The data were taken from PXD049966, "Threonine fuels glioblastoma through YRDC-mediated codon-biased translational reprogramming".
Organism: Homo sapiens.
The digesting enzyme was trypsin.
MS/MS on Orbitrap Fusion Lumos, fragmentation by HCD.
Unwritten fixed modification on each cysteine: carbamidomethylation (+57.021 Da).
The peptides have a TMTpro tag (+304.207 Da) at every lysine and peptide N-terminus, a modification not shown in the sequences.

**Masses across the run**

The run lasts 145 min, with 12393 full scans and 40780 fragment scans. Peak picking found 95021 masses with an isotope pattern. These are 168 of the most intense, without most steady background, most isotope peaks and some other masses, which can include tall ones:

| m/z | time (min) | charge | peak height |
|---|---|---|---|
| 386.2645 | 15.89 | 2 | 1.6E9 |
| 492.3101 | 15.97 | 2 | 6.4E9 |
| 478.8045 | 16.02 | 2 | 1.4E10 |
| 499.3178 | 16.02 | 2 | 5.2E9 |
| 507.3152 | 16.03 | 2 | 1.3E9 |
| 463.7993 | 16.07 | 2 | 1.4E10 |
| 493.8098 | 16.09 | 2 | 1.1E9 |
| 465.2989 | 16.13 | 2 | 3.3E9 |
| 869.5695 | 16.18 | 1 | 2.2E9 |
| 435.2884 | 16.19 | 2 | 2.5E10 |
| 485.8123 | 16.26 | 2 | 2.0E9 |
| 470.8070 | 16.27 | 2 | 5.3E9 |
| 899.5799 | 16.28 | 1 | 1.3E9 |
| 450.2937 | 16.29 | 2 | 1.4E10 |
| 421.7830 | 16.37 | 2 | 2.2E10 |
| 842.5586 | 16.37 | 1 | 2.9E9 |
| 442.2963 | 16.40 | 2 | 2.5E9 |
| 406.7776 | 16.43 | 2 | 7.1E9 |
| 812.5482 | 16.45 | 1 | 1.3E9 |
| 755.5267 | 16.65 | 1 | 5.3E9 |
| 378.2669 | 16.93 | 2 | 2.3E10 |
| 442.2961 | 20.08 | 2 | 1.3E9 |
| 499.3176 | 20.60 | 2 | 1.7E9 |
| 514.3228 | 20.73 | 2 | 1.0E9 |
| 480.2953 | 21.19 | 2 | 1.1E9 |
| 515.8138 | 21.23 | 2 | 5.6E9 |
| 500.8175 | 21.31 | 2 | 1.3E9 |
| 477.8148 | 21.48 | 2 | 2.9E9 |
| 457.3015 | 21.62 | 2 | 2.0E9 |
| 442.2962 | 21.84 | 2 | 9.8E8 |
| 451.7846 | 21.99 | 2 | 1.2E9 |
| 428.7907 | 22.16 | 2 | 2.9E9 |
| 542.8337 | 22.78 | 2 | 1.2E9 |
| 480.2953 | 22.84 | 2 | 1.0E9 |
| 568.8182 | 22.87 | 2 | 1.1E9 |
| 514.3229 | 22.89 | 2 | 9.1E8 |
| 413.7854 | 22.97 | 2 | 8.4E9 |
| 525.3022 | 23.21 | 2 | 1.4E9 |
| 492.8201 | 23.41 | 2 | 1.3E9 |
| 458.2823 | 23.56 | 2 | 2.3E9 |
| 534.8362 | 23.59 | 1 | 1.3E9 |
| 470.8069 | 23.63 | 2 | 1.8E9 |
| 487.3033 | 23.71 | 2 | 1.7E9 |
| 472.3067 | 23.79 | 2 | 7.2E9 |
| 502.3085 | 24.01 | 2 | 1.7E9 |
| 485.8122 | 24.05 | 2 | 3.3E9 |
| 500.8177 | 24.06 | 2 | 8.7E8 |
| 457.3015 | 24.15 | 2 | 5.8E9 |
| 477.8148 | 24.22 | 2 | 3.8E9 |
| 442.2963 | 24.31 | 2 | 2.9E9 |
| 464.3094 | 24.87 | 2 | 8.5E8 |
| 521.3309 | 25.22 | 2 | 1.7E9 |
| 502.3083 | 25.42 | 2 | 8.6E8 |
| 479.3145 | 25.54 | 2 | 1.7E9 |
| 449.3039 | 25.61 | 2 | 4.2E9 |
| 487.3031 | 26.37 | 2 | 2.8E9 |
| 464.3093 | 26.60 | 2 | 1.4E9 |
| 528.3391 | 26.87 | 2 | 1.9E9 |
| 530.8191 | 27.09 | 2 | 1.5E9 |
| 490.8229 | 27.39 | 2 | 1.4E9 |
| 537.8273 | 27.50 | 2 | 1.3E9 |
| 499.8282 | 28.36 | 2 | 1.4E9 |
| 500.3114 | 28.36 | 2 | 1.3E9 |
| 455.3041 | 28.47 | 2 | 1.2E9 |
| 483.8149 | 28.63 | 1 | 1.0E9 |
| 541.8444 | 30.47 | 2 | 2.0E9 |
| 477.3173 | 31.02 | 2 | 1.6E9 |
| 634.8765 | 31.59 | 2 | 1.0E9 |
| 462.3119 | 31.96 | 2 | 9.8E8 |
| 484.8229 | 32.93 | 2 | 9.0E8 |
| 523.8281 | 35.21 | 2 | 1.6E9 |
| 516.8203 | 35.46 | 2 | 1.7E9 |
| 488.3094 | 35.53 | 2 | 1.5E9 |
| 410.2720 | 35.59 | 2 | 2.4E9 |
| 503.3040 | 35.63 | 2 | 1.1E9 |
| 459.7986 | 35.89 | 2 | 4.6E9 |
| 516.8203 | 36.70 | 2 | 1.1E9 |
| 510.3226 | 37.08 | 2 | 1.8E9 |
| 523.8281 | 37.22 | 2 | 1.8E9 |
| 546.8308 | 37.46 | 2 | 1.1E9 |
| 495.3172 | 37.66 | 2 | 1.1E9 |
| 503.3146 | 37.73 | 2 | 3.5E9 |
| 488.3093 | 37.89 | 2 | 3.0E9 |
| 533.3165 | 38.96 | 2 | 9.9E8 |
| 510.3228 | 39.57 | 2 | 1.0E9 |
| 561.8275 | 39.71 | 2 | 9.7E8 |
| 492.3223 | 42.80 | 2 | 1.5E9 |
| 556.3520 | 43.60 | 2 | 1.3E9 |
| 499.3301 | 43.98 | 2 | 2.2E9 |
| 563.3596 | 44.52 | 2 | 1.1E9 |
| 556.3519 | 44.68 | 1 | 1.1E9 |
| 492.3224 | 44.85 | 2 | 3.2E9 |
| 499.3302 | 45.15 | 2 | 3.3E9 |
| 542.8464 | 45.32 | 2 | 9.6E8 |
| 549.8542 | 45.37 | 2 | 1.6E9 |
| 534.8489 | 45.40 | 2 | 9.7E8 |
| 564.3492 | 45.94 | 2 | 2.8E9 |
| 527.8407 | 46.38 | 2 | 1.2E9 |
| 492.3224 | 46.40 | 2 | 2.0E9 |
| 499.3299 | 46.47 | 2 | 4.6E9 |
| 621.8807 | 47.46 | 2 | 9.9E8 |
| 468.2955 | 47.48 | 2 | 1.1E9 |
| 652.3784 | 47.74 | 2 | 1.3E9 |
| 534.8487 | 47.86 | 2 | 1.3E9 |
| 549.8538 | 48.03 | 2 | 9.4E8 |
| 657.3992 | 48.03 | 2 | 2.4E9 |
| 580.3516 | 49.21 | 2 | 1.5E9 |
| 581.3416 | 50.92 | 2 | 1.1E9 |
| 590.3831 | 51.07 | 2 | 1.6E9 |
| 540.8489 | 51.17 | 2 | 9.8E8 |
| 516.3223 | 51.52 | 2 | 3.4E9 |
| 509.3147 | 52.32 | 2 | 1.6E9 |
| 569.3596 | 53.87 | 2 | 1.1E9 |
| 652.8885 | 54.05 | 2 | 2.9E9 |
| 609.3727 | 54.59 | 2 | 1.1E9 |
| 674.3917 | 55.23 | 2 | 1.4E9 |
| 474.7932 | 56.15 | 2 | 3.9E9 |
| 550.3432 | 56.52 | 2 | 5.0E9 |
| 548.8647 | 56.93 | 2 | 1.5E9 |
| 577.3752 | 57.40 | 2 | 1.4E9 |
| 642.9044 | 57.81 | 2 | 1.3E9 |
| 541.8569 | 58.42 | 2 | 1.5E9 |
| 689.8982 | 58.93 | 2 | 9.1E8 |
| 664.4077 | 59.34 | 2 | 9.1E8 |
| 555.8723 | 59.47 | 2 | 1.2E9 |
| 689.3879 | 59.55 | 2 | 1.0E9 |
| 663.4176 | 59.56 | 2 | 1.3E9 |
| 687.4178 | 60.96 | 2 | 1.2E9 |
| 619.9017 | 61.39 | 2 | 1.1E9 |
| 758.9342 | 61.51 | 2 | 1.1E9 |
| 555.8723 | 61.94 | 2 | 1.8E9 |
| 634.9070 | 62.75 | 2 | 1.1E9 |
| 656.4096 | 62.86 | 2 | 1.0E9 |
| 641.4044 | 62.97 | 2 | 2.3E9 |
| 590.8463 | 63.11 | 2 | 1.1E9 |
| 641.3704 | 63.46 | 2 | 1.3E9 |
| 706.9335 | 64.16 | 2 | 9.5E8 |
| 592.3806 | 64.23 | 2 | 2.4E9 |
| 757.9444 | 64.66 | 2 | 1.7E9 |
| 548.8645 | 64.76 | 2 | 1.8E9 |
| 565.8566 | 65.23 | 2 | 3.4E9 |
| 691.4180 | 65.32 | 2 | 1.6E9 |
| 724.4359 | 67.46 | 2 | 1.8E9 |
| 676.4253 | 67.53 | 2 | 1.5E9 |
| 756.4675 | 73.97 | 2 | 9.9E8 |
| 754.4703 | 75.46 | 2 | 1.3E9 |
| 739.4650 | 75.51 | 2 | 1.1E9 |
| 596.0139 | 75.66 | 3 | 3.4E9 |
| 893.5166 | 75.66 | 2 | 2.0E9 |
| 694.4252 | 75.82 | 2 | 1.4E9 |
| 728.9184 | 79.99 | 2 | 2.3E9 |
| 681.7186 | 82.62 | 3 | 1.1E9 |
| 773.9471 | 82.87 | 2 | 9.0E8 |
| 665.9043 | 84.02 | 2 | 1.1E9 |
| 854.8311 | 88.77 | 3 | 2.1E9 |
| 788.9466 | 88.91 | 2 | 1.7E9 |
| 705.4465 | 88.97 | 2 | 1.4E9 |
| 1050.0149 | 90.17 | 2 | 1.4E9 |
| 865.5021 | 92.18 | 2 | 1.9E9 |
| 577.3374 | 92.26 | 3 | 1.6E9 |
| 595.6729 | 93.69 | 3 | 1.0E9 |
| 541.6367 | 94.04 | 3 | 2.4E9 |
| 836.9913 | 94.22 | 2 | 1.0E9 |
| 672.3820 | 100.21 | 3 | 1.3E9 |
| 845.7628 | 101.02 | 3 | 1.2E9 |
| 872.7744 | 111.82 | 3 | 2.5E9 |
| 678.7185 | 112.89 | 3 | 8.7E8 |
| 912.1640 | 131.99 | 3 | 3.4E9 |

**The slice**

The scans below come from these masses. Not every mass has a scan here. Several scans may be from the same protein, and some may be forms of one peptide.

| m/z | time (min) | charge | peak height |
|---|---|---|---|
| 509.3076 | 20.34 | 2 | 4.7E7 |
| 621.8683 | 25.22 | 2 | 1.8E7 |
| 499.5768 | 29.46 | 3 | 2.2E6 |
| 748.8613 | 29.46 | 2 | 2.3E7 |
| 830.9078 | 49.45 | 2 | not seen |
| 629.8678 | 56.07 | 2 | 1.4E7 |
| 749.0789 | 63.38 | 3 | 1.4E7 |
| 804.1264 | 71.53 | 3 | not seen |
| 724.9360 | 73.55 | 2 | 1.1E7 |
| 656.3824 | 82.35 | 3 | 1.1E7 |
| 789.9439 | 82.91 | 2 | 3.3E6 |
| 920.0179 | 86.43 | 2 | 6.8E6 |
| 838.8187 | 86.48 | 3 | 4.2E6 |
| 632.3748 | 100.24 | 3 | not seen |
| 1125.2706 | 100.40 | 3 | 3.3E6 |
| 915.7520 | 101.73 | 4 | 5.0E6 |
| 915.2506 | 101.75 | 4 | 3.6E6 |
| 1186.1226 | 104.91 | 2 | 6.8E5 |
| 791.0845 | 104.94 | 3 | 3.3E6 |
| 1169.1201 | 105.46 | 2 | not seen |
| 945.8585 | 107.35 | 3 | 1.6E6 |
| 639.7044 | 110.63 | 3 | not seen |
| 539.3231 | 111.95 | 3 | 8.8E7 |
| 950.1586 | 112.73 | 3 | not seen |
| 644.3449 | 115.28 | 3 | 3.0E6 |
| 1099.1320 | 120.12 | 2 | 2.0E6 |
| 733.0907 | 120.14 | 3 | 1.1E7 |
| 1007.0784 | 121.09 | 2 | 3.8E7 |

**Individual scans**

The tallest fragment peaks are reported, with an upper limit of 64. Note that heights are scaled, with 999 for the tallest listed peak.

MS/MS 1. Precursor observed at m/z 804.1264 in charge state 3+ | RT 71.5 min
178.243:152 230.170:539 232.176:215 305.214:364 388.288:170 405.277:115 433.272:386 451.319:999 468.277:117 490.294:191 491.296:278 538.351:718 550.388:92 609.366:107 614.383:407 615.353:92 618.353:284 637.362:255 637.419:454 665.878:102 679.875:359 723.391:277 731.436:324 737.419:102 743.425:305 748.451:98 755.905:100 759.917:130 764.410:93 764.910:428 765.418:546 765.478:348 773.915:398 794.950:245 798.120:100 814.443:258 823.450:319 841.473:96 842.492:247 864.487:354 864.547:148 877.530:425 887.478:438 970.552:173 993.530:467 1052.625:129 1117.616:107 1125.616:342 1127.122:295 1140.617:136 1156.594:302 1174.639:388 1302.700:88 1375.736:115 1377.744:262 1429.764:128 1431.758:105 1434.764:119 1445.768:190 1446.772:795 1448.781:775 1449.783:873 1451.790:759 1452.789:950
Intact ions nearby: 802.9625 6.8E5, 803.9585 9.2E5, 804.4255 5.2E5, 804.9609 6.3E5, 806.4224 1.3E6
First choice: EKDTFESTVQVSK (secure)
Source protein: Phosphatidylinositol-3,5-bisphosphate 3-phosphatase MTMR14 (MTMR14, Q8NCE2)
Fragment matches: [(305.214, "tag ion"), (451.319, "y1"), (491.296, "b3²⁺"), (538.351, "y2"), (615.353, "b5²⁺"), (637.419, "y3"), (679.875, "b6²⁺"), (723.391, "b7²⁺"), (748.451, "y4-NH3"), (764.910, "b8-H2O²⁺"), (765.418, "b8-H2O²⁺+i"), (765.478, "y4"), (773.915, "b8²⁺"), (798.120, "parent-H2O³⁺"), (814.443, "b9-H2O²⁺"), (823.450, "b9²⁺"), (864.547, "y5"), (887.478, "b10²⁺"), (1052.625, "y7"), (1445.768, "b7")]

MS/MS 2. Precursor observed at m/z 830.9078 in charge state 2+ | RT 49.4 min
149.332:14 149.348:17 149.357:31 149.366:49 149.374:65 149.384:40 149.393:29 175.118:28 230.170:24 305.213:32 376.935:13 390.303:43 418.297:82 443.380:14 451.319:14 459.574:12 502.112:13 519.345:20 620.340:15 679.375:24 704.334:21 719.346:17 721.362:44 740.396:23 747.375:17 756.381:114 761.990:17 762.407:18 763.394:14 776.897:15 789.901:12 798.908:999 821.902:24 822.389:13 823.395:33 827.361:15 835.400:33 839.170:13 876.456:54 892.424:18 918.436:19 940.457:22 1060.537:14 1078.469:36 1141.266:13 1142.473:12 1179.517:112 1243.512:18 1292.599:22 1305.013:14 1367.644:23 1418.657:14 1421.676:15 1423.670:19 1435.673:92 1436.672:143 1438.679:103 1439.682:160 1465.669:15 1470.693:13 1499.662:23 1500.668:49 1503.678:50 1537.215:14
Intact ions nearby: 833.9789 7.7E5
First choice: ITCM(ox)NPSAYQR (probable)
Source protein: Versican core protein (VCAN, P13611)
Fragment matches: [(175.118, "y1"), (305.213, "tag ion"), (390.303, "a1"), (418.297, "b1"), (519.345, "b2"), (679.375, "b3"), (704.334, "y6-NH3"), (721.362, "y6"), (762.407, "b4-CH4SO"), (798.908, "parent-CH4SO²⁺"), (821.902, "parent-H2O²⁺"), (822.389, "parent-NH3²⁺"), (835.400, "y7"), (876.456, "b5-CH4SO"), (918.436, "y8-CH4SO"), (940.457, "b5"), (1060.537, "b7-CH4SO"), (1078.469, "y9-CH4SO"), (1142.473, "y9"), (1179.517, "y10-CH4SO"), (1243.512, "y10")]

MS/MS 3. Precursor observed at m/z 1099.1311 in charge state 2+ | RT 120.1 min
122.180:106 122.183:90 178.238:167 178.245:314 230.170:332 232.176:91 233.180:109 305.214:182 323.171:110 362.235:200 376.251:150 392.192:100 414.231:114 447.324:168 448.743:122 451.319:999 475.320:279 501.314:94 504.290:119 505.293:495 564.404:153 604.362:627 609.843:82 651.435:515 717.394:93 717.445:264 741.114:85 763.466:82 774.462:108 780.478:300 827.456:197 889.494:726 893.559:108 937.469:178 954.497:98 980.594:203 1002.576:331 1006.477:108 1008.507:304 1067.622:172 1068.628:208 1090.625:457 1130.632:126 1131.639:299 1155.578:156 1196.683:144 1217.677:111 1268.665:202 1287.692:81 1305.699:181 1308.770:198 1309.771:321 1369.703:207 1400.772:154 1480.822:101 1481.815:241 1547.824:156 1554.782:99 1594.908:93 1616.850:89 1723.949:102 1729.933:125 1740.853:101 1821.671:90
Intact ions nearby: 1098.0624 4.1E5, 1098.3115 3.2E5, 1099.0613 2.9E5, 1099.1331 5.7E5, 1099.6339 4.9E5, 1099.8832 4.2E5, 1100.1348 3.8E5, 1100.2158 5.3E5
First choice: GIELGDIQSSIESIK (secure)
Source protein: Oxysterol-binding protein-related protein 8 (OSBPL8, Q9BZF1)
Fragment matches: [(305.214, "tag ion"), (362.235, "b1"), (447.324, "a2"), (451.319, "y1"), (475.320, "b2"), (564.404, "y2"), (604.362, "b3"), (651.435, "y3"), (717.445, "b4"), (774.462, "b5"), (780.478, "y4"), (889.494, "b6"), (893.559, "y5"), (980.594, "y6"), (1002.576, "b7"), (1067.622, "y7"), (1068.628, "y7+i"), (1090.625, "parent-NH3²⁺"), (1130.632, "b8"), (1217.677, "b9"), (1308.770, "y9"), (1480.822, "y11")]

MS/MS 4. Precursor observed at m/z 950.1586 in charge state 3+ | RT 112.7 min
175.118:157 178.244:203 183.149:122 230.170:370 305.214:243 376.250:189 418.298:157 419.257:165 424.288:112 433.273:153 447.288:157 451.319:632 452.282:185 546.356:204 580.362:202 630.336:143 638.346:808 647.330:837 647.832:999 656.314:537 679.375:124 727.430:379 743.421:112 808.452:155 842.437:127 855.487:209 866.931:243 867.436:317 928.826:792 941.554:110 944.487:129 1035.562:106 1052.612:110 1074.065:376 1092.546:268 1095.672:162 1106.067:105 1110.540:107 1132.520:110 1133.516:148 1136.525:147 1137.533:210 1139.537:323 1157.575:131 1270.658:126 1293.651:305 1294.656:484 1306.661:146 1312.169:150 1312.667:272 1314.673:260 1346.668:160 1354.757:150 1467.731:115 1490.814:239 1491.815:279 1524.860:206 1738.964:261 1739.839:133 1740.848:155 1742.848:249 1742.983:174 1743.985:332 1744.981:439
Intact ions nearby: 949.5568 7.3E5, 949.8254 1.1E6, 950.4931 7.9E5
First choice: FADTRPWDPLNDM(ox)IQFEK with an M+1 precursor (probable)
Source protein: Oxysterol-binding protein-related protein 8 (OSBPL8, Q9BZF1)
Fragment matches: [(305.214, "tag ion"), (424.288, "a1"), (451.319, "y1"), (452.282, "b1"), (580.362, "y2"), (638.346, "b3"), (647.330, "b8²⁺"), (647.832, "b8²⁺+i"), (727.430, "y3"), (855.487, "y4"), (866.931, "b12²⁺"), (867.436, "b12²⁺+i"), (1293.651, "b8"), (1294.656, "b8+i"), (1490.814, "y10-CH4SO"), (1491.815, "y10-CH4SO+i")]

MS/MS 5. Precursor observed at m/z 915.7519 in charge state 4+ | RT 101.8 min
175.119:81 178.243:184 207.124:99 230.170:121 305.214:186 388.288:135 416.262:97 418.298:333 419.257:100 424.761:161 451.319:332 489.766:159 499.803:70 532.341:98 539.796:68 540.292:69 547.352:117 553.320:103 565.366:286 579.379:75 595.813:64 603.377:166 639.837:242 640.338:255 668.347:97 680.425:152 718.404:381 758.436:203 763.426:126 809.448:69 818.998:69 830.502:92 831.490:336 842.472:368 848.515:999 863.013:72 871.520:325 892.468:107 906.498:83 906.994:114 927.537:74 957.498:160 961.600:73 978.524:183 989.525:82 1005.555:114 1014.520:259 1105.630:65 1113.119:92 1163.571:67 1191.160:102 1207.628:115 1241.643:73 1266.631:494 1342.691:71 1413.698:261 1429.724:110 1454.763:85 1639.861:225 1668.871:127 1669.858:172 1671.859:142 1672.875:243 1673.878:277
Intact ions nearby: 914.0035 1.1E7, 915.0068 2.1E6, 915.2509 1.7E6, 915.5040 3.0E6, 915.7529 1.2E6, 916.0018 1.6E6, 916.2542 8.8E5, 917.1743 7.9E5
First choice: NIADLM(ox)TQAGVEELESENKIPATQK with an M+2 precursor (favoured); alternatively NIADLM(ox)TQAGVEELESEN(deam)KIPATQK with an M+1 precursor (outside chance)
Source protein: Heat shock factor-binding protein 1 (HSBP1, O75506)
Fragment matches, taking the likeliest candidate: [(305.214, "tag ion"), (419.257, "b1"), (424.761, "y5²⁺"), (451.319, "y1"), (532.341, "b2"), (579.379, "y2"), (603.377, "b3"), (680.425, "y3"), (718.404, "b4"), (763.426, "int(SENK)"), (818.998, "y9²⁺"), (830.502, "y5-H2O"), (831.490, "b5"), (848.515, "y5"), (961.600, "y6"), (978.524, "b6"), (1207.628, "b8")]

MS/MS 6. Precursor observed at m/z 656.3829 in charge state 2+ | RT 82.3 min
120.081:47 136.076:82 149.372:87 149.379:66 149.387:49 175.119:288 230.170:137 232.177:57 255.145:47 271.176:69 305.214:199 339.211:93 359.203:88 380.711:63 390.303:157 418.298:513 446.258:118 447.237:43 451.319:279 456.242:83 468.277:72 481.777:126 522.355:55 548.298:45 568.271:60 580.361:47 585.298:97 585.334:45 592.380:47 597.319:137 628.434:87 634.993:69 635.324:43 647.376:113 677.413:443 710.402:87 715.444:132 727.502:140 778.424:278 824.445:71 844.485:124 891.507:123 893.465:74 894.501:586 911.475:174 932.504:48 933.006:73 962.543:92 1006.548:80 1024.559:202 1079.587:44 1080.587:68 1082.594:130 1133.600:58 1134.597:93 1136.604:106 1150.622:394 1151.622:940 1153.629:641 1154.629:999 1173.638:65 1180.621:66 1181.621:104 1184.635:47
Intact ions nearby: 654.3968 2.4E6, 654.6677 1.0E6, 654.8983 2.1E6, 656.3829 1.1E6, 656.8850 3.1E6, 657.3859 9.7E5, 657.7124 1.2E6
First choice: YEINSLIR (secure)
Source protein: Versican core protein (VCAN, P13611)
Fragment matches: [(136.076, "imm Y"), (175.119, "y1"), (271.176, "y2-NH3"), (305.214, "tag ion"), (468.277, "b1"), (585.334, "y5-NH3"), (597.319, "b2"), (647.376, "parent-H2O²⁺"), (710.402, "b3"), (715.444, "y6"), (824.445, "b4"), (844.485, "y7"), (893.465, "b5-H2O"), (911.475, "b5"), (1006.548, "b6-H2O"), (1024.559, "b6")]
Likely interfering peptide: ISDTGLAAGTVPEK [z=3] - y1 451.319, y2 580.361, y3 677.413, b5 778.424, b6 891.507, b7 962.543

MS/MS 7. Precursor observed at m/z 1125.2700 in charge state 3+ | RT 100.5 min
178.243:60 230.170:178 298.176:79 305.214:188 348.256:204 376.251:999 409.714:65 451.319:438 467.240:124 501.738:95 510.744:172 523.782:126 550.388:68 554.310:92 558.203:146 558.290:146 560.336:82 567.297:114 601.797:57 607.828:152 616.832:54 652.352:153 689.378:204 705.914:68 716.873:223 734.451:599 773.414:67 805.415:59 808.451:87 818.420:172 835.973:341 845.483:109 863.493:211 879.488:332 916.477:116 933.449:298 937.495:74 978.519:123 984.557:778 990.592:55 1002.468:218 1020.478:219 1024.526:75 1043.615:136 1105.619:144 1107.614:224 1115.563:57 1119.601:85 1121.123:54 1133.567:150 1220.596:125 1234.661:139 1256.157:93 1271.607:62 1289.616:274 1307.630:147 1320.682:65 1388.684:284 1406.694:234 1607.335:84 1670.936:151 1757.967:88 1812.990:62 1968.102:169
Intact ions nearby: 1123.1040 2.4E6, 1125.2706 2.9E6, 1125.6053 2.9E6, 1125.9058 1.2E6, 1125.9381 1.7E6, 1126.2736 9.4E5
First choice: APSEEDSLSSVPISPYKDEPWK (secure)
Source protein: Small ribosomal subunit protein mS40 (MRPS18B, Q9Y676)
Fragment matches: [(298.176, "int(PIS)"), (305.214, "tag ion"), (348.256, "a1"), (376.251, "b1"), (451.319, "y1"), (558.203, "int(PSEED)"), (558.290, "int(PISPY)"), (560.336, "b3"), (689.378, "b4"), (705.914, "y6²⁺"), (734.451, "y3"), (808.451, "int(PYKD)"), (818.420, "b5"), (835.973, "y8²⁺"), (845.483, "y4-H2O"), (863.493, "y4"), (879.488, "y9²⁺"), (933.449, "b6"), (937.495, "int(PYKDE)"), (978.519, "y5"), (984.557, "y11²⁺"), (990.592, "int(PISPYK)"), (1002.468, "b7-H2O"), (1020.478, "b7"), (1115.563, "b8-H2O"), (1119.601, "parent-NH3³⁺"), (1121.123, "y14²⁺"), (1133.567, "b8"), (1220.596, "b9"), (1256.157, "b18²⁺"), (1289.616, "b10-H2O"), (1307.630, "b10"), (1320.682, "b19²⁺"), (1388.684, "b11-H2O"), (1406.694, "b11"), (1670.936, "y8"), (1757.967, "y9"), (1968.102, "y11")]

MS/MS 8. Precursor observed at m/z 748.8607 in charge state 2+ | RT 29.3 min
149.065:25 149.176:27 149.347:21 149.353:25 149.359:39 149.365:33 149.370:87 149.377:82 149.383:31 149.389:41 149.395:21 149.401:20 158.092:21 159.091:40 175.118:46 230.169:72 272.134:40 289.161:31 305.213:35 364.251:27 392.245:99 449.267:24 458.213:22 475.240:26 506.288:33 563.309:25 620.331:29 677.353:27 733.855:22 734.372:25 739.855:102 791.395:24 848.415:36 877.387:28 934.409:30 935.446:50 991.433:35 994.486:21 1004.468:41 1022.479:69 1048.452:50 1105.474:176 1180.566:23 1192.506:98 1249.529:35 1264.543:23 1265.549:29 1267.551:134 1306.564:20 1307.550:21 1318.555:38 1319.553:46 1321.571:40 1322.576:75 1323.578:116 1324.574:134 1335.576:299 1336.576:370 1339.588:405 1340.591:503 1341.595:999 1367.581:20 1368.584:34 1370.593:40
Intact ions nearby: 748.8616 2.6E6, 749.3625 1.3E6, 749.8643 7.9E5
First choice: SGGGGGGGGSSWGGR (secure)
Source protein: Heterogeneous nuclear ribonucleoprotein A0 (HNRNPA0, Q13151)
Fragment matches: [(158.092, "y1-NH3"), (159.091, "imm W"), (175.118, "y1"), (272.134, "y3-NH3"), (289.161, "y3"), (305.213, "tag ion"), (364.251, "a1"), (392.245, "b1"), (449.267, "b2"), (458.213, "y4-NH3"), (475.240, "y4"), (506.288, "b3"), (563.309, "b4"), (620.331, "b5"), (677.353, "b6"), (734.372, "b7"), (739.855, "parent-H2O²⁺"), (791.395, "b8"), (848.415, "b9"), (877.387, "y10"), (934.409, "y11"), (935.446, "b10"), (991.433, "y12"), (994.486, "a11"), (1004.468, "b11-H2O"), (1022.479, "b11"), (1048.452, "y13"), (1105.474, "y14")]

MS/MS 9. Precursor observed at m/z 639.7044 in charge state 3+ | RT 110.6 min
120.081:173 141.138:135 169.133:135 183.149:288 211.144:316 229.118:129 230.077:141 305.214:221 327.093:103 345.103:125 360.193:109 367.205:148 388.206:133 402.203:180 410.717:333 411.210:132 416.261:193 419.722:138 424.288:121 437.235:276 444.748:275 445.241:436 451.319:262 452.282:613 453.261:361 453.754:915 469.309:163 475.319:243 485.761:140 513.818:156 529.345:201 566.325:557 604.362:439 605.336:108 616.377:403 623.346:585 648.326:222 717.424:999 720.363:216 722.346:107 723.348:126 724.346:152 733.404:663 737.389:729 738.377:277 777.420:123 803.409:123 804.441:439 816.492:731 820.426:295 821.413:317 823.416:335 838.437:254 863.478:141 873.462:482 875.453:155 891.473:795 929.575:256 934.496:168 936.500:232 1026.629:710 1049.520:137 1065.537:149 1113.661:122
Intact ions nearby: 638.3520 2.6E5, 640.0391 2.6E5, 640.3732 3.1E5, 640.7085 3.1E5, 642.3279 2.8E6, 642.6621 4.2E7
First choice: GLEEASPLVTSIALGR (secure)
Source protein: 3'-5' exoribonuclease HELZ2 (HELZ2, Q9BYK8)
Fragment matches: [(305.214, "tag ion"), (416.261, "y4"), (475.319, "b2"), (513.818, "y10²⁺"), (529.345, "y5"), (604.362, "b3"), (616.377, "y6"), (717.424, "y7"), (733.404, "b4"), (804.441, "b5"), (816.492, "y8"), (863.478, "a6"), (873.462, "b6-H2O"), (891.473, "b6"), (929.575, "y9"), (1026.629, "y10"), (1113.661, "y11")]

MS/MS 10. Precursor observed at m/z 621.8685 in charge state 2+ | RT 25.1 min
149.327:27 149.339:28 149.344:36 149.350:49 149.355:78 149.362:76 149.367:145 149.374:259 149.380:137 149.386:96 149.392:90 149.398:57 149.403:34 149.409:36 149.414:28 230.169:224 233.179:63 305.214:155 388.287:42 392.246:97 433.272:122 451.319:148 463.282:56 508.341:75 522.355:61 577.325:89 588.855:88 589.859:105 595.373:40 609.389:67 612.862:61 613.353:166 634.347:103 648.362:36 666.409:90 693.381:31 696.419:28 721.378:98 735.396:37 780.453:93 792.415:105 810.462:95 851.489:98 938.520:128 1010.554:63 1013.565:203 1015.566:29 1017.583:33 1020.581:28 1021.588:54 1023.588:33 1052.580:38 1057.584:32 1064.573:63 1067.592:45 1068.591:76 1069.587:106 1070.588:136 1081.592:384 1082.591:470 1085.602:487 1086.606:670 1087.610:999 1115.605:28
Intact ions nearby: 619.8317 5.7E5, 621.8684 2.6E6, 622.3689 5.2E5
First choice: SANGSAK (probable)
Source protein: Isoform 4 of REST corepressor 3 (RCOR3, Q9P2K3-4) (or a close relative)
Fragment matches: [(305.214, "tag ion"), (392.246, "b1"), (451.319, "y1"), (463.282, "b2"), (522.355, "y2"), (577.325, "b3"), (609.389, "y3"), (612.862, "parent-H2O²⁺"), (613.353, "parent-NH3²⁺"), (634.347, "b4"), (666.409, "y4"), (693.381, "a5"), (721.378, "b5"), (780.453, "y5"), (792.415, "b6"), (851.489, "y6")]

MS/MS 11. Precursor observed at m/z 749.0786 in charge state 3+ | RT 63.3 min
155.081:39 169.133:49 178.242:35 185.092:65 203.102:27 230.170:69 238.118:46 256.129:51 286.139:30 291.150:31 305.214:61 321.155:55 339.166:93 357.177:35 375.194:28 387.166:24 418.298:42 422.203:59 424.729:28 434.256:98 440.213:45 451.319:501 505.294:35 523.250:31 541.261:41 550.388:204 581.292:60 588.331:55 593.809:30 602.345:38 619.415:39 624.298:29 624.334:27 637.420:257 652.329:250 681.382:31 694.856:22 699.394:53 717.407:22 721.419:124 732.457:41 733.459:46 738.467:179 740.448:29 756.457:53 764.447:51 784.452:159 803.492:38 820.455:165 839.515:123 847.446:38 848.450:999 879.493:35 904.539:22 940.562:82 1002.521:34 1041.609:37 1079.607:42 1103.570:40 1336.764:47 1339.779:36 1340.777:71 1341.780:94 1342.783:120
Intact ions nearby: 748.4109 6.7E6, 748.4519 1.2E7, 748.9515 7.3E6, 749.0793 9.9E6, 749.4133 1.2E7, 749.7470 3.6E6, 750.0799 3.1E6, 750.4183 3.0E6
First choice: EM(ox)APVPGTTTTTTSVK (secure)
Source protein: E3 ubiquitin-protein ligase BRE1B (RNF40, O75150)
Fragment matches: [(155.081, "int(PG)"), (185.092, "int(TT-H2O)"), (203.102, "int(TT)"), (238.118, "int(PGT-H2O)"), (256.129, "int(PGT)"), (305.214, "tag ion"), (357.177, "int(PGTT)"), (434.256, "b1"), (451.319, "y1"), (550.388, "y2"), (581.292, "b2"), (588.331, "b3-CH4SO"), (619.415, "y3-H2O"), (624.334, "a3"), (637.420, "y3"), (652.329, "b3"), (699.394, "y11²⁺"), (738.467, "y4"), (784.452, "b5-CH4SO"), (820.455, "a5"), (839.515, "y5"), (848.450, "b5"), (940.562, "y6"), (1002.521, "b7"), (1041.609, "y7"), (1103.570, "b8")]

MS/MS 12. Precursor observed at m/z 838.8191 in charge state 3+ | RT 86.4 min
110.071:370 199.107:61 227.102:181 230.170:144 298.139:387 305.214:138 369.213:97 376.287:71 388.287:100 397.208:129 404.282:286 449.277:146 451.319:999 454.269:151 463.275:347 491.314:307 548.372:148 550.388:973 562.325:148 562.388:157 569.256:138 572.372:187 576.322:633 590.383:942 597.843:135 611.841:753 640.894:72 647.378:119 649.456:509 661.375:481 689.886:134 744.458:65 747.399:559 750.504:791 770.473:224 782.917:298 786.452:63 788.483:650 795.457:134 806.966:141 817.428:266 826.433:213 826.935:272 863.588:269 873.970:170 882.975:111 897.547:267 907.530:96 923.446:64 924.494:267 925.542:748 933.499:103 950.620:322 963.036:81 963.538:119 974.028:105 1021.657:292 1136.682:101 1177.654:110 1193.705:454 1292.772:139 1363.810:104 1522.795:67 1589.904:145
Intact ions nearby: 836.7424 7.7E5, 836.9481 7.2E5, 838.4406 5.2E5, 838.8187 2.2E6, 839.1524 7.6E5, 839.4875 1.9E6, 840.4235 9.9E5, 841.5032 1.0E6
First choice: VSVPTHPEAVGDASLTVVK (secure)
Source protein: Versican core protein (VCAN, P13611)
Fragment matches: [(110.071, "imm H"), (199.107, "int(PT)"), (227.102, "int(PE)"), (298.139, "int(PEA)"), (305.214, "tag ion"), (376.287, "a1"), (397.208, "int(PEAV)"), (404.282, "b1"), (451.319, "y1"), (454.269, "b6-H2O²⁺"), (463.275, "b6²⁺"), (491.314, "b2"), (550.388, "y2"), (562.388, "a3"), (569.256, "int(PEAVGD)"), (572.372, "b3-H2O"), (576.322, "b8²⁺"), (590.383, "b3"), (611.841, "b9²⁺"), (649.456, "y3"), (661.375, "b10²⁺"), (689.886, "b11²⁺"), (747.399, "b12²⁺"), (750.504, "y4"), (770.473, "b5-H2O"), (782.917, "b13²⁺"), (786.452, "y13-H2O²⁺"), (788.483, "b5"), (795.457, "y13²⁺"), (817.428, "b14-H2O²⁺"), (826.433, "b14²⁺"), (826.935, "b14²⁺+i"), (863.588, "y5"), (873.970, "b15-H2O²⁺"), (882.975, "b15²⁺"), (897.547, "a6"), (907.530, "b6-H2O"), (924.494, "b16-H2O²⁺"), (925.542, "b6"), (933.499, "b16²⁺"), (950.620, "y6"), (963.036, "y16²⁺"), (963.538, "y16²⁺+i"), (974.028, "b17-H2O²⁺"), (1021.657, "y7"), (1136.682, "y8"), (1193.705, "y9"), (1292.772, "y10"), (1363.810, "y11"), (1589.904, "y13")]

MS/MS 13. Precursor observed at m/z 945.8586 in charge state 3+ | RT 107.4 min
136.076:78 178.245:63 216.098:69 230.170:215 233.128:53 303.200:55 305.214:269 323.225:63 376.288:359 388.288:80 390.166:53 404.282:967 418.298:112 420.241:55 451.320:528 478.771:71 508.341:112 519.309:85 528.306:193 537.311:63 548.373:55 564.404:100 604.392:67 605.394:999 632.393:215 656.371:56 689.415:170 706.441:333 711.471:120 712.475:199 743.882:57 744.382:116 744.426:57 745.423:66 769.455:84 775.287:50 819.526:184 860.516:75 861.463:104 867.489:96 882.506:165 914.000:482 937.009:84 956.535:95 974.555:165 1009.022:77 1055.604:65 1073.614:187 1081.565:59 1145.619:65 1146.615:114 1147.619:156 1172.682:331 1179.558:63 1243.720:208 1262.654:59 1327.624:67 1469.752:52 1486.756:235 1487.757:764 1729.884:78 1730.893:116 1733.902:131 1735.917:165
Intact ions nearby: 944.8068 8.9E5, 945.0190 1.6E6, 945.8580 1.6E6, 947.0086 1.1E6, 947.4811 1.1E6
First choice: DVLGPSTVVANSDESQLLTPGK (secure)
Source protein: Oxysterol-binding protein-related protein 8 (OSBPL8, Q9BZF1)
Fragment matches: [(303.200, "y3²⁺"), (305.214, "tag ion"), (420.241, "b1"), (451.320, "y1"), (508.341, "y2"), (519.309, "b2"), (605.394, "y3"), (632.393, "b3"), (689.415, "b4"), (706.441, "y4"), (819.526, "y5"), (956.535, "b7-H2O"), (974.555, "b7"), (1055.604, "b8-H2O"), (1073.614, "b8"), (1172.682, "b9"), (1243.720, "b10")]

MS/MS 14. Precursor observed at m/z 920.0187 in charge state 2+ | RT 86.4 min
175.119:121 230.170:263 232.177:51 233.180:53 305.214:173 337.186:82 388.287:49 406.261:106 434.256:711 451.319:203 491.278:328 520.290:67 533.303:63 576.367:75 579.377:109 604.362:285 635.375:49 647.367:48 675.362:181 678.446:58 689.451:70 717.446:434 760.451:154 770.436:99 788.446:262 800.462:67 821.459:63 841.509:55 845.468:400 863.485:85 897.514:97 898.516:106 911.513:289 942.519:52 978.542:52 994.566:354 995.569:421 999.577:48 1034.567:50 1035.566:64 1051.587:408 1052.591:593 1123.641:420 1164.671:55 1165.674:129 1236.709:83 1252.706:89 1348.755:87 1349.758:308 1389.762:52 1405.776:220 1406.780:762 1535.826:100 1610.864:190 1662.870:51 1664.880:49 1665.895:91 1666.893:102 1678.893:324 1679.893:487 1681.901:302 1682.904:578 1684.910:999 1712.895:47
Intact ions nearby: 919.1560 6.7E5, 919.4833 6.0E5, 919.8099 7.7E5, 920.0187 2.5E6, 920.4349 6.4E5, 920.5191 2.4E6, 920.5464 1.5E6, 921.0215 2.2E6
First choice: EGPSLGPPPVASALSR (secure)
Source protein: E3 ubiquitin-protein ligase BRE1B (RNF40, O75150)
Fragment matches: [(175.119, "y1"), (305.214, "tag ion"), (406.261, "a1"), (434.256, "b1"), (491.278, "b2"), (533.303, "y5"), (647.367, "a4"), (675.362, "b4"), (760.451, "a5"), (770.436, "b5-H2O"), (788.446, "b5"), (800.462, "y8"), (845.468, "b6"), (897.514, "y9"), (898.516, "y9+i"), (942.519, "b7"), (994.566, "y10"), (995.569, "y10+i"), (1034.567, "y11-NH3"), (1035.566, "y11-NH3+i"), (1051.587, "y11"), (1164.671, "y12"), (1348.755, "y14"), (1405.776, "y15")]
Likely interfering peptide: EGIIPANYVQK [z=2] - y1 451.319, y2 579.377, b3 604.362, y3 678.446, b4 717.446, y4 841.509, b7 999.577, y7 1123.641, b10 1389.762

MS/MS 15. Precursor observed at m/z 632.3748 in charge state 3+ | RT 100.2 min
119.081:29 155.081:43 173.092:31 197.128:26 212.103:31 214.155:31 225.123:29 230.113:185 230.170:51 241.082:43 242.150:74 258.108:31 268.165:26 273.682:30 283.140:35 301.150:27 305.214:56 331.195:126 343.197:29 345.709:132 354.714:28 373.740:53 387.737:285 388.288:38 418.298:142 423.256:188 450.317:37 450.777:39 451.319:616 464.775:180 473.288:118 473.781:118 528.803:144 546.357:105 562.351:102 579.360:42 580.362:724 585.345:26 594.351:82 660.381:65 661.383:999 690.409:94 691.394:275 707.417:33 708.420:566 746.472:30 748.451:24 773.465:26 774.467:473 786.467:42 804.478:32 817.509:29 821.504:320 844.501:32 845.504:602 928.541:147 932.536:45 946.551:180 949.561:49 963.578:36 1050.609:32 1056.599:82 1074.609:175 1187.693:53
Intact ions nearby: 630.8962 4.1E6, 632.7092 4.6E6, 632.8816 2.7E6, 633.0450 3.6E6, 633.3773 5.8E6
First choice: LQDLATQLQEK (secure)
Source protein: E3 ubiquitin-protein ligase BRE1B (RNF40, O75150)
Fragment matches: [(155.081, "int(AT-H2O)"), (173.092, "int(AT)"), (212.103, "int(TQ-H2O)"), (214.155, "int(QL-CO)"), (230.113, "int(TQ)"), (242.150, "int(QL)"), (258.108, "int(QE)"), (283.140, "int(ATQ-H2O)"), (301.150, "int(ATQ)"), (305.214, "tag ion"), (343.197, "int(TQL)"), (345.709, "y3-H2O²⁺"), (354.714, "y3²⁺"), (418.298, "b1"), (451.319, "y1"), (546.357, "b2"), (562.351, "y2-H2O"), (580.362, "y2"), (661.383, "b3"), (690.409, "y3-H2O"), (691.394, "y3-NH3"), (708.420, "y3"), (746.472, "a4"), (774.467, "b4"), (804.478, "y4-NH3"), (817.509, "a5"), (821.504, "y4"), (845.504, "b5"), (928.541, "b6-H2O"), (932.536, "y5-NH3"), (946.551, "b6"), (949.561, "y5"), (1050.609, "y6"), (1056.599, "b7-H2O"), (1074.609, "b7"), (1187.693, "b8")]

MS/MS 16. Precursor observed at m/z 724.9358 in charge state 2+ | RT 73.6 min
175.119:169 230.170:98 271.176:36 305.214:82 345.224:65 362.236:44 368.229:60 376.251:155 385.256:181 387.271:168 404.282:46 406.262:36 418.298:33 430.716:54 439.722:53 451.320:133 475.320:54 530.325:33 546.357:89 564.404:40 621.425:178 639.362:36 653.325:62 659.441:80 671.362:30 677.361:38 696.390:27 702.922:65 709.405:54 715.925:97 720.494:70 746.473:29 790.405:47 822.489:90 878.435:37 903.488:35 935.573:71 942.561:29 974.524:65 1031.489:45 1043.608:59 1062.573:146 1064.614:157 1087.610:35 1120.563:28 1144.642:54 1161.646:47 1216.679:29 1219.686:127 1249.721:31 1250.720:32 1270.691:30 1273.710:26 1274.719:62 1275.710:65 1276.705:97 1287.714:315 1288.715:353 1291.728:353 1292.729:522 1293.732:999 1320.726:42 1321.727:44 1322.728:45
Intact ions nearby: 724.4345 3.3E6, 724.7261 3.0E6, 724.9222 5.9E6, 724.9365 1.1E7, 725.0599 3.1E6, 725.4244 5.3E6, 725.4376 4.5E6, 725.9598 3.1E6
First choice: TTTTLIEPIR (secure)
Source protein: E3 ubiquitin-protein ligase BRE1B (RNF40, O75150)
Fragment matches: [(175.119, "y1"), (271.176, "y2-NH3"), (305.214, "tag ion"), (368.229, "y3-NH3"), (385.256, "y3"), (406.262, "b1"), (709.405, "b4"), (715.925, "parent-H2O²⁺"), (822.489, "b5"), (935.573, "b6"), (942.561, "y8"), (1043.608, "y9"), (1064.614, "b7")]
Likely interfering peptide: GLALSNSDVIR [z=2] - y3 387.271, b2 475.320, b3 546.357, b4 659.441, b5 746.473, y7 790.405, y8 903.488, y9 974.524, b8 1062.573, y10 1087.610, b9 1161.646, b10 1274.719

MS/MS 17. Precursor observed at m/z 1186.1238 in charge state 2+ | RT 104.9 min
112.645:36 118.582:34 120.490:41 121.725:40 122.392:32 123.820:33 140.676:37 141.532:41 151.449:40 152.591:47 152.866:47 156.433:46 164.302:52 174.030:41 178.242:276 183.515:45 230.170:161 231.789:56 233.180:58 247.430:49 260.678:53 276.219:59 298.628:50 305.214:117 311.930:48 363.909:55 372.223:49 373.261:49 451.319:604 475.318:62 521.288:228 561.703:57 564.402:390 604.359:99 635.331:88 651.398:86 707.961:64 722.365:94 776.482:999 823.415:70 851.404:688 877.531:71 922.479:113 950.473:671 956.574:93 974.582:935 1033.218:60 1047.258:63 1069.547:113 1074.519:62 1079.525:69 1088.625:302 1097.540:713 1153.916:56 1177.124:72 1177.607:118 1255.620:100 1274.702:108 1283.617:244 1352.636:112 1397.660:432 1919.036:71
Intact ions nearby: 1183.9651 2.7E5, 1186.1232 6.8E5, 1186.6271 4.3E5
First choice: TDNSEVFWNPTPDIK (secure)
Source protein: Oxysterol-binding protein-related protein 8 (OSBPL8, Q9BZF1)
Fragment matches: [(305.214, "tag ion"), (451.319, "y1"), (521.288, "b2"), (564.402, "y2"), (635.331, "b3"), (722.365, "b4"), (776.482, "y4"), (823.415, "a5"), (851.404, "b5"), (877.531, "y5"), (922.479, "a6"), (950.473, "b6"), (956.574, "y6-H2O"), (974.582, "y6"), (1069.547, "a7"), (1079.525, "b7-H2O"), (1088.625, "y7"), (1097.540, "b7"), (1177.124, "parent-H2O²⁺"), (1177.607, "parent-NH3²⁺"), (1255.620, "a8"), (1274.702, "y8"), (1283.617, "b8"), (1397.660, "b9")]

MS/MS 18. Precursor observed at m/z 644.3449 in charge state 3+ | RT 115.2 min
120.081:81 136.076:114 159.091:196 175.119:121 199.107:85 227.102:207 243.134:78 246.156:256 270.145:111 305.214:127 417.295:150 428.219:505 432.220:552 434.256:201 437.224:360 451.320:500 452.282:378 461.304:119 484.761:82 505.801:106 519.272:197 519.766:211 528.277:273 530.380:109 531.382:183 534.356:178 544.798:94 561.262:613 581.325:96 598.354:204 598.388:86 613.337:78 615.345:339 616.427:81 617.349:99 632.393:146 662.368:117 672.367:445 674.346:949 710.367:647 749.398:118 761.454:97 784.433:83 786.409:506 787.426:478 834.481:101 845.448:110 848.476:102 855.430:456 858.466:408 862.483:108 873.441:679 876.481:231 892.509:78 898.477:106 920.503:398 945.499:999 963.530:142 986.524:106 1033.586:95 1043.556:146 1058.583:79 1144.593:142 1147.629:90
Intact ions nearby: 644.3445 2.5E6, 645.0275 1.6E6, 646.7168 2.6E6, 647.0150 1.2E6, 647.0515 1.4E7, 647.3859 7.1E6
First choice: FYGNSLSAILEGEAR (secure)
Source protein: Oxysterol-binding protein-related protein 8 (OSBPL8, Q9BZF1)
Fragment matches: [(120.081, "imm F"), (136.076, "imm Y"), (175.119, "y1"), (243.134, "int(LE)"), (246.156, "y2"), (305.214, "tag ion"), (432.220, "y4"), (452.282, "b1"), (561.262, "y5"), (615.345, "b2"), (672.367, "b3"), (674.346, "y6"), (786.409, "b4"), (787.426, "y7"), (845.448, "a5"), (855.430, "b5-H2O"), (858.466, "y8"), (873.441, "b5"), (945.499, "y9"), (986.524, "b6"), (1058.583, "y10"), (1144.593, "b8")]
Likely interfering peptide: EFEPLLNWM(ox)K [z=3] - y1 451.320, b2 581.325, y2 598.354, b3 710.367, y3 784.433, y4 898.477, b5 920.503, b6 1033.586, b7 1147.629

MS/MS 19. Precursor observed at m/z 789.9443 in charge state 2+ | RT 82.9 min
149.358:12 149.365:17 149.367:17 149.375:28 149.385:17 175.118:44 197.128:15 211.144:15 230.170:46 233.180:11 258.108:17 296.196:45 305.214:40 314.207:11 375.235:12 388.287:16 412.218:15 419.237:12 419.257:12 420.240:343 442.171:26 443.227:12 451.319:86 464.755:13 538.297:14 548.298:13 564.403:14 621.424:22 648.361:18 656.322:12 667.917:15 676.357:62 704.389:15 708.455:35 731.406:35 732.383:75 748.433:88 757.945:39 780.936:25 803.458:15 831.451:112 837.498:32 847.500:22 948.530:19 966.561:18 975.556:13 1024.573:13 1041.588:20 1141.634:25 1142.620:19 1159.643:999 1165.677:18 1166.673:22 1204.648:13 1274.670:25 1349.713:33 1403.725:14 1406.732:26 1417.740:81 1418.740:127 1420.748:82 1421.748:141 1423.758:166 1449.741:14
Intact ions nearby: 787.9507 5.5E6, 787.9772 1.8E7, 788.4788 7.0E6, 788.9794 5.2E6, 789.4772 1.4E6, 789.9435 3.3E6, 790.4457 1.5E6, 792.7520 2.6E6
First choice: DPSQVPIYSLR (secure)
Source protein: 3'-5' exoribonuclease HELZ2 (HELZ2, Q9BYK8)
Fragment matches: [(175.118, "y1"), (197.128, "int(VP)"), (211.144, "int(PI)"), (305.214, "tag ion"), (375.235, "y3"), (412.218, "int(PSQV)"), (420.240, "b1"), (538.297, "y4"), (704.389, "a4"), (731.406, "y6-NH3"), (732.383, "b4"), (748.433, "y6"), (780.936, "parent-H2O²⁺"), (803.458, "a5"), (831.451, "b5"), (847.500, "y7"), (975.556, "y8"), (1041.588, "b7"), (1141.634, "y10-H2O"), (1142.620, "y10-NH3"), (1159.643, "y10"), (1204.648, "b8")]

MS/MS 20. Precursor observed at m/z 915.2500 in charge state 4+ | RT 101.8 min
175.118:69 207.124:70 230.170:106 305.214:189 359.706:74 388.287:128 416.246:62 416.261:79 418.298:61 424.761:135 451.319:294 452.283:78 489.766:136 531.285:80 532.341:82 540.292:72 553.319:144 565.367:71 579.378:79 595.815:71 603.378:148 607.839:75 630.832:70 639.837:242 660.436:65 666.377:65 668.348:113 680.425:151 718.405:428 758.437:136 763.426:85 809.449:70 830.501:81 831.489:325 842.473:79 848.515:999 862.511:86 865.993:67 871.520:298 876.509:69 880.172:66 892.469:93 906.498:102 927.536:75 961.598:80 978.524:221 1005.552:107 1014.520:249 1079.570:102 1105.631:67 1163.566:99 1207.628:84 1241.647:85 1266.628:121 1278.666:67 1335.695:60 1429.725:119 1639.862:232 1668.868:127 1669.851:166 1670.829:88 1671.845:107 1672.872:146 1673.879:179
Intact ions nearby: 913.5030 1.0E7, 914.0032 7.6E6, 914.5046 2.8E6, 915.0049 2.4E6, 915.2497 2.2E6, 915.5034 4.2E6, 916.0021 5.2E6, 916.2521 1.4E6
First choice: NIADLM(ox)TQAGVEELESENKIPATQK (secure)
Source protein: Heat shock factor-binding protein 1 (HSBP1, O75506)
Fragment matches: [(305.214, "tag ion"), (416.246, "y5-NH3²⁺"), (424.761, "y5²⁺"), (451.319, "y1"), (532.341, "b2"), (579.378, "y2"), (603.378, "b3"), (660.436, "int(NKI)"), (680.425, "y3"), (718.405, "b4"), (763.426, "int(SENK)"), (830.501, "y5-H2O"), (831.489, "b5"), (848.515, "y5"), (862.511, "y10²⁺"), (961.598, "y6"), (978.524, "b6"), (1079.570, "b7"), (1207.628, "b8"), (1278.666, "b9"), (1335.695, "b10")]

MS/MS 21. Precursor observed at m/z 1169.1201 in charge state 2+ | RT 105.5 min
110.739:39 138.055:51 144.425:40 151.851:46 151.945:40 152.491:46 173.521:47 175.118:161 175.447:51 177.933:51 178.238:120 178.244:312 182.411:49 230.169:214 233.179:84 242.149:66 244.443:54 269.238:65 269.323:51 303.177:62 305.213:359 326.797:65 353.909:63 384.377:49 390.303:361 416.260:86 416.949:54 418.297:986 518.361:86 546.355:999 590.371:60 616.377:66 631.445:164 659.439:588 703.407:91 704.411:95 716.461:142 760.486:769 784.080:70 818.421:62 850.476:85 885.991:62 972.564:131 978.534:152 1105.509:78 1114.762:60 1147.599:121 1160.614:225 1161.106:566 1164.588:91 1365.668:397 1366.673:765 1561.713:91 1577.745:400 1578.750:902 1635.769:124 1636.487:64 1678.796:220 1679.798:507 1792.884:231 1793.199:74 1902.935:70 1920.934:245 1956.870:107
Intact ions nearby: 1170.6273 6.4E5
First choice: LQITPDSNGEQFSSLIQR (secure)
Source protein: E3 ubiquitin-protein ligase NEDD4-like (NEDD4L, Q96PU5)
Fragment matches: [(175.118, "y1"), (242.149, "int(QI)"), (303.177, "y2"), (305.213, "tag ion"), (390.303, "a1"), (416.260, "y3"), (418.297, "b1"), (518.361, "a2"), (546.355, "b2"), (616.377, "y5"), (631.445, "a3"), (659.439, "b3"), (703.407, "y6"), (760.486, "b4"), (850.476, "y7"), (972.564, "b6"), (978.534, "y8"), (1160.614, "parent-NH3²⁺"), (1161.106, "parent-NH3²⁺+i"), (1164.588, "y10"), (1365.668, "y12"), (1577.745, "y14"), (1678.796, "y15")]

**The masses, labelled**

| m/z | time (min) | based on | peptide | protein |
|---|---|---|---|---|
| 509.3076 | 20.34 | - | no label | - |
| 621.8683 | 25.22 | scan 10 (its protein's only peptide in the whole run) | SANGSAK | RCOR3 (or a close relative) (rests on one peptide) |
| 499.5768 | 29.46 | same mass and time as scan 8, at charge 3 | SGGGGGGGGSSWGGR | HNRNPA0 |
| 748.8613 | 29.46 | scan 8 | SGGGGGGGGSSWGGR | HNRNPA0 |
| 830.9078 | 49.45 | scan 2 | ITCM(ox)NPSAYQR | VCAN |
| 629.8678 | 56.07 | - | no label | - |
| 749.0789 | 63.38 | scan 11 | EM(ox)APVPGTTTTTTSVK | RNF40 |
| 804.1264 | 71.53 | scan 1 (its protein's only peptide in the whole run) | EKDTFESTVQVSK | MTMR14 (rests on one peptide) |
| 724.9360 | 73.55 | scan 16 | TTTTLIEPIR | RNF40 |
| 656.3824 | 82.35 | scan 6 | YEINSLIR | VCAN |
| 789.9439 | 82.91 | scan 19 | DPSQVPIYSLR | HELZ2 |
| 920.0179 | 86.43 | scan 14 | EGPSLGPPPVASALSR | RNF40 |
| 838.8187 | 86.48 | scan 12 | VSVPTHPEAVGDASLTVVK | VCAN |
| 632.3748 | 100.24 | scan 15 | LQDLATQLQEK | RNF40 |
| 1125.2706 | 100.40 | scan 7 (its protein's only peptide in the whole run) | APSEEDSLSSVPISPYKDEPWK | MRPS18B (rests on one peptide) |
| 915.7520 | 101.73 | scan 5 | NIADLM(ox)TQAGVEELESENKIPATQK with an M+2 precursor (uncertain) | HSBP1 |
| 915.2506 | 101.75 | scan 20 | NIADLM(ox)TQAGVEELESENKIPATQK | HSBP1 |
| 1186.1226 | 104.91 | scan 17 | TDNSEVFWNPTPDIK | OSBPL8 |
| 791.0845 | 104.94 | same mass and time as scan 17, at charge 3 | TDNSEVFWNPTPDIK | OSBPL8 |
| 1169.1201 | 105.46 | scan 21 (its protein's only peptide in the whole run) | LQITPDSNGEQFSSLIQR | NEDD4L (rests on one peptide) |
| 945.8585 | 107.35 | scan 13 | DVLGPSTVVANSDESQLLTPGK | OSBPL8 |
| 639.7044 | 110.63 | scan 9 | GLEEASPLVTSIALGR | HELZ2 |
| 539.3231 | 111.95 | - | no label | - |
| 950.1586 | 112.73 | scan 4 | FADTRPWDPLNDM(ox)IQFEK with an M+1 precursor | OSBPL8 |
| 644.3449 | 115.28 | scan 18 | FYGNSLSAILEGEAR | OSBPL8 |
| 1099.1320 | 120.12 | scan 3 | GIELGDIQSSIESIK | OSBPL8 |
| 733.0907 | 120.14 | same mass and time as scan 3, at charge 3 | GIELGDIQSSIESIK | OSBPL8 |
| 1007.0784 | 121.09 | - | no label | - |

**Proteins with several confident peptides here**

- Scans 2, 6 and 12: 3 peptides of Versican core protein (VCAN, P13611). These scans cover residues 101-119, 3315-3322 and 3350-3360 of its 3396 residues.
- Scans 3, 4, 13, 17 and 18: 5 peptides of Oxysterol-binding protein-related protein 8 (OSBPL8, Q9BZF1). These scans cover residues 21-42, 542-556, 650-664, 745-762 and 824-838 of its 889 residues.
- Scans 9 and 19: 2 peptides of 3'-5' exoribonuclease HELZ2 (HELZ2, Q9BYK8). These scans cover residues 1480-1490 and 2356-2371 of its 2896 residues.
- Scans 11, 14, 15 and 16: 4 peptides of E3 ubiquitin-protein ligase BRE1B (RNF40, O75150). These scans cover residues 28-37, 240-250, 563-578 and 618-633 of its 1001 residues.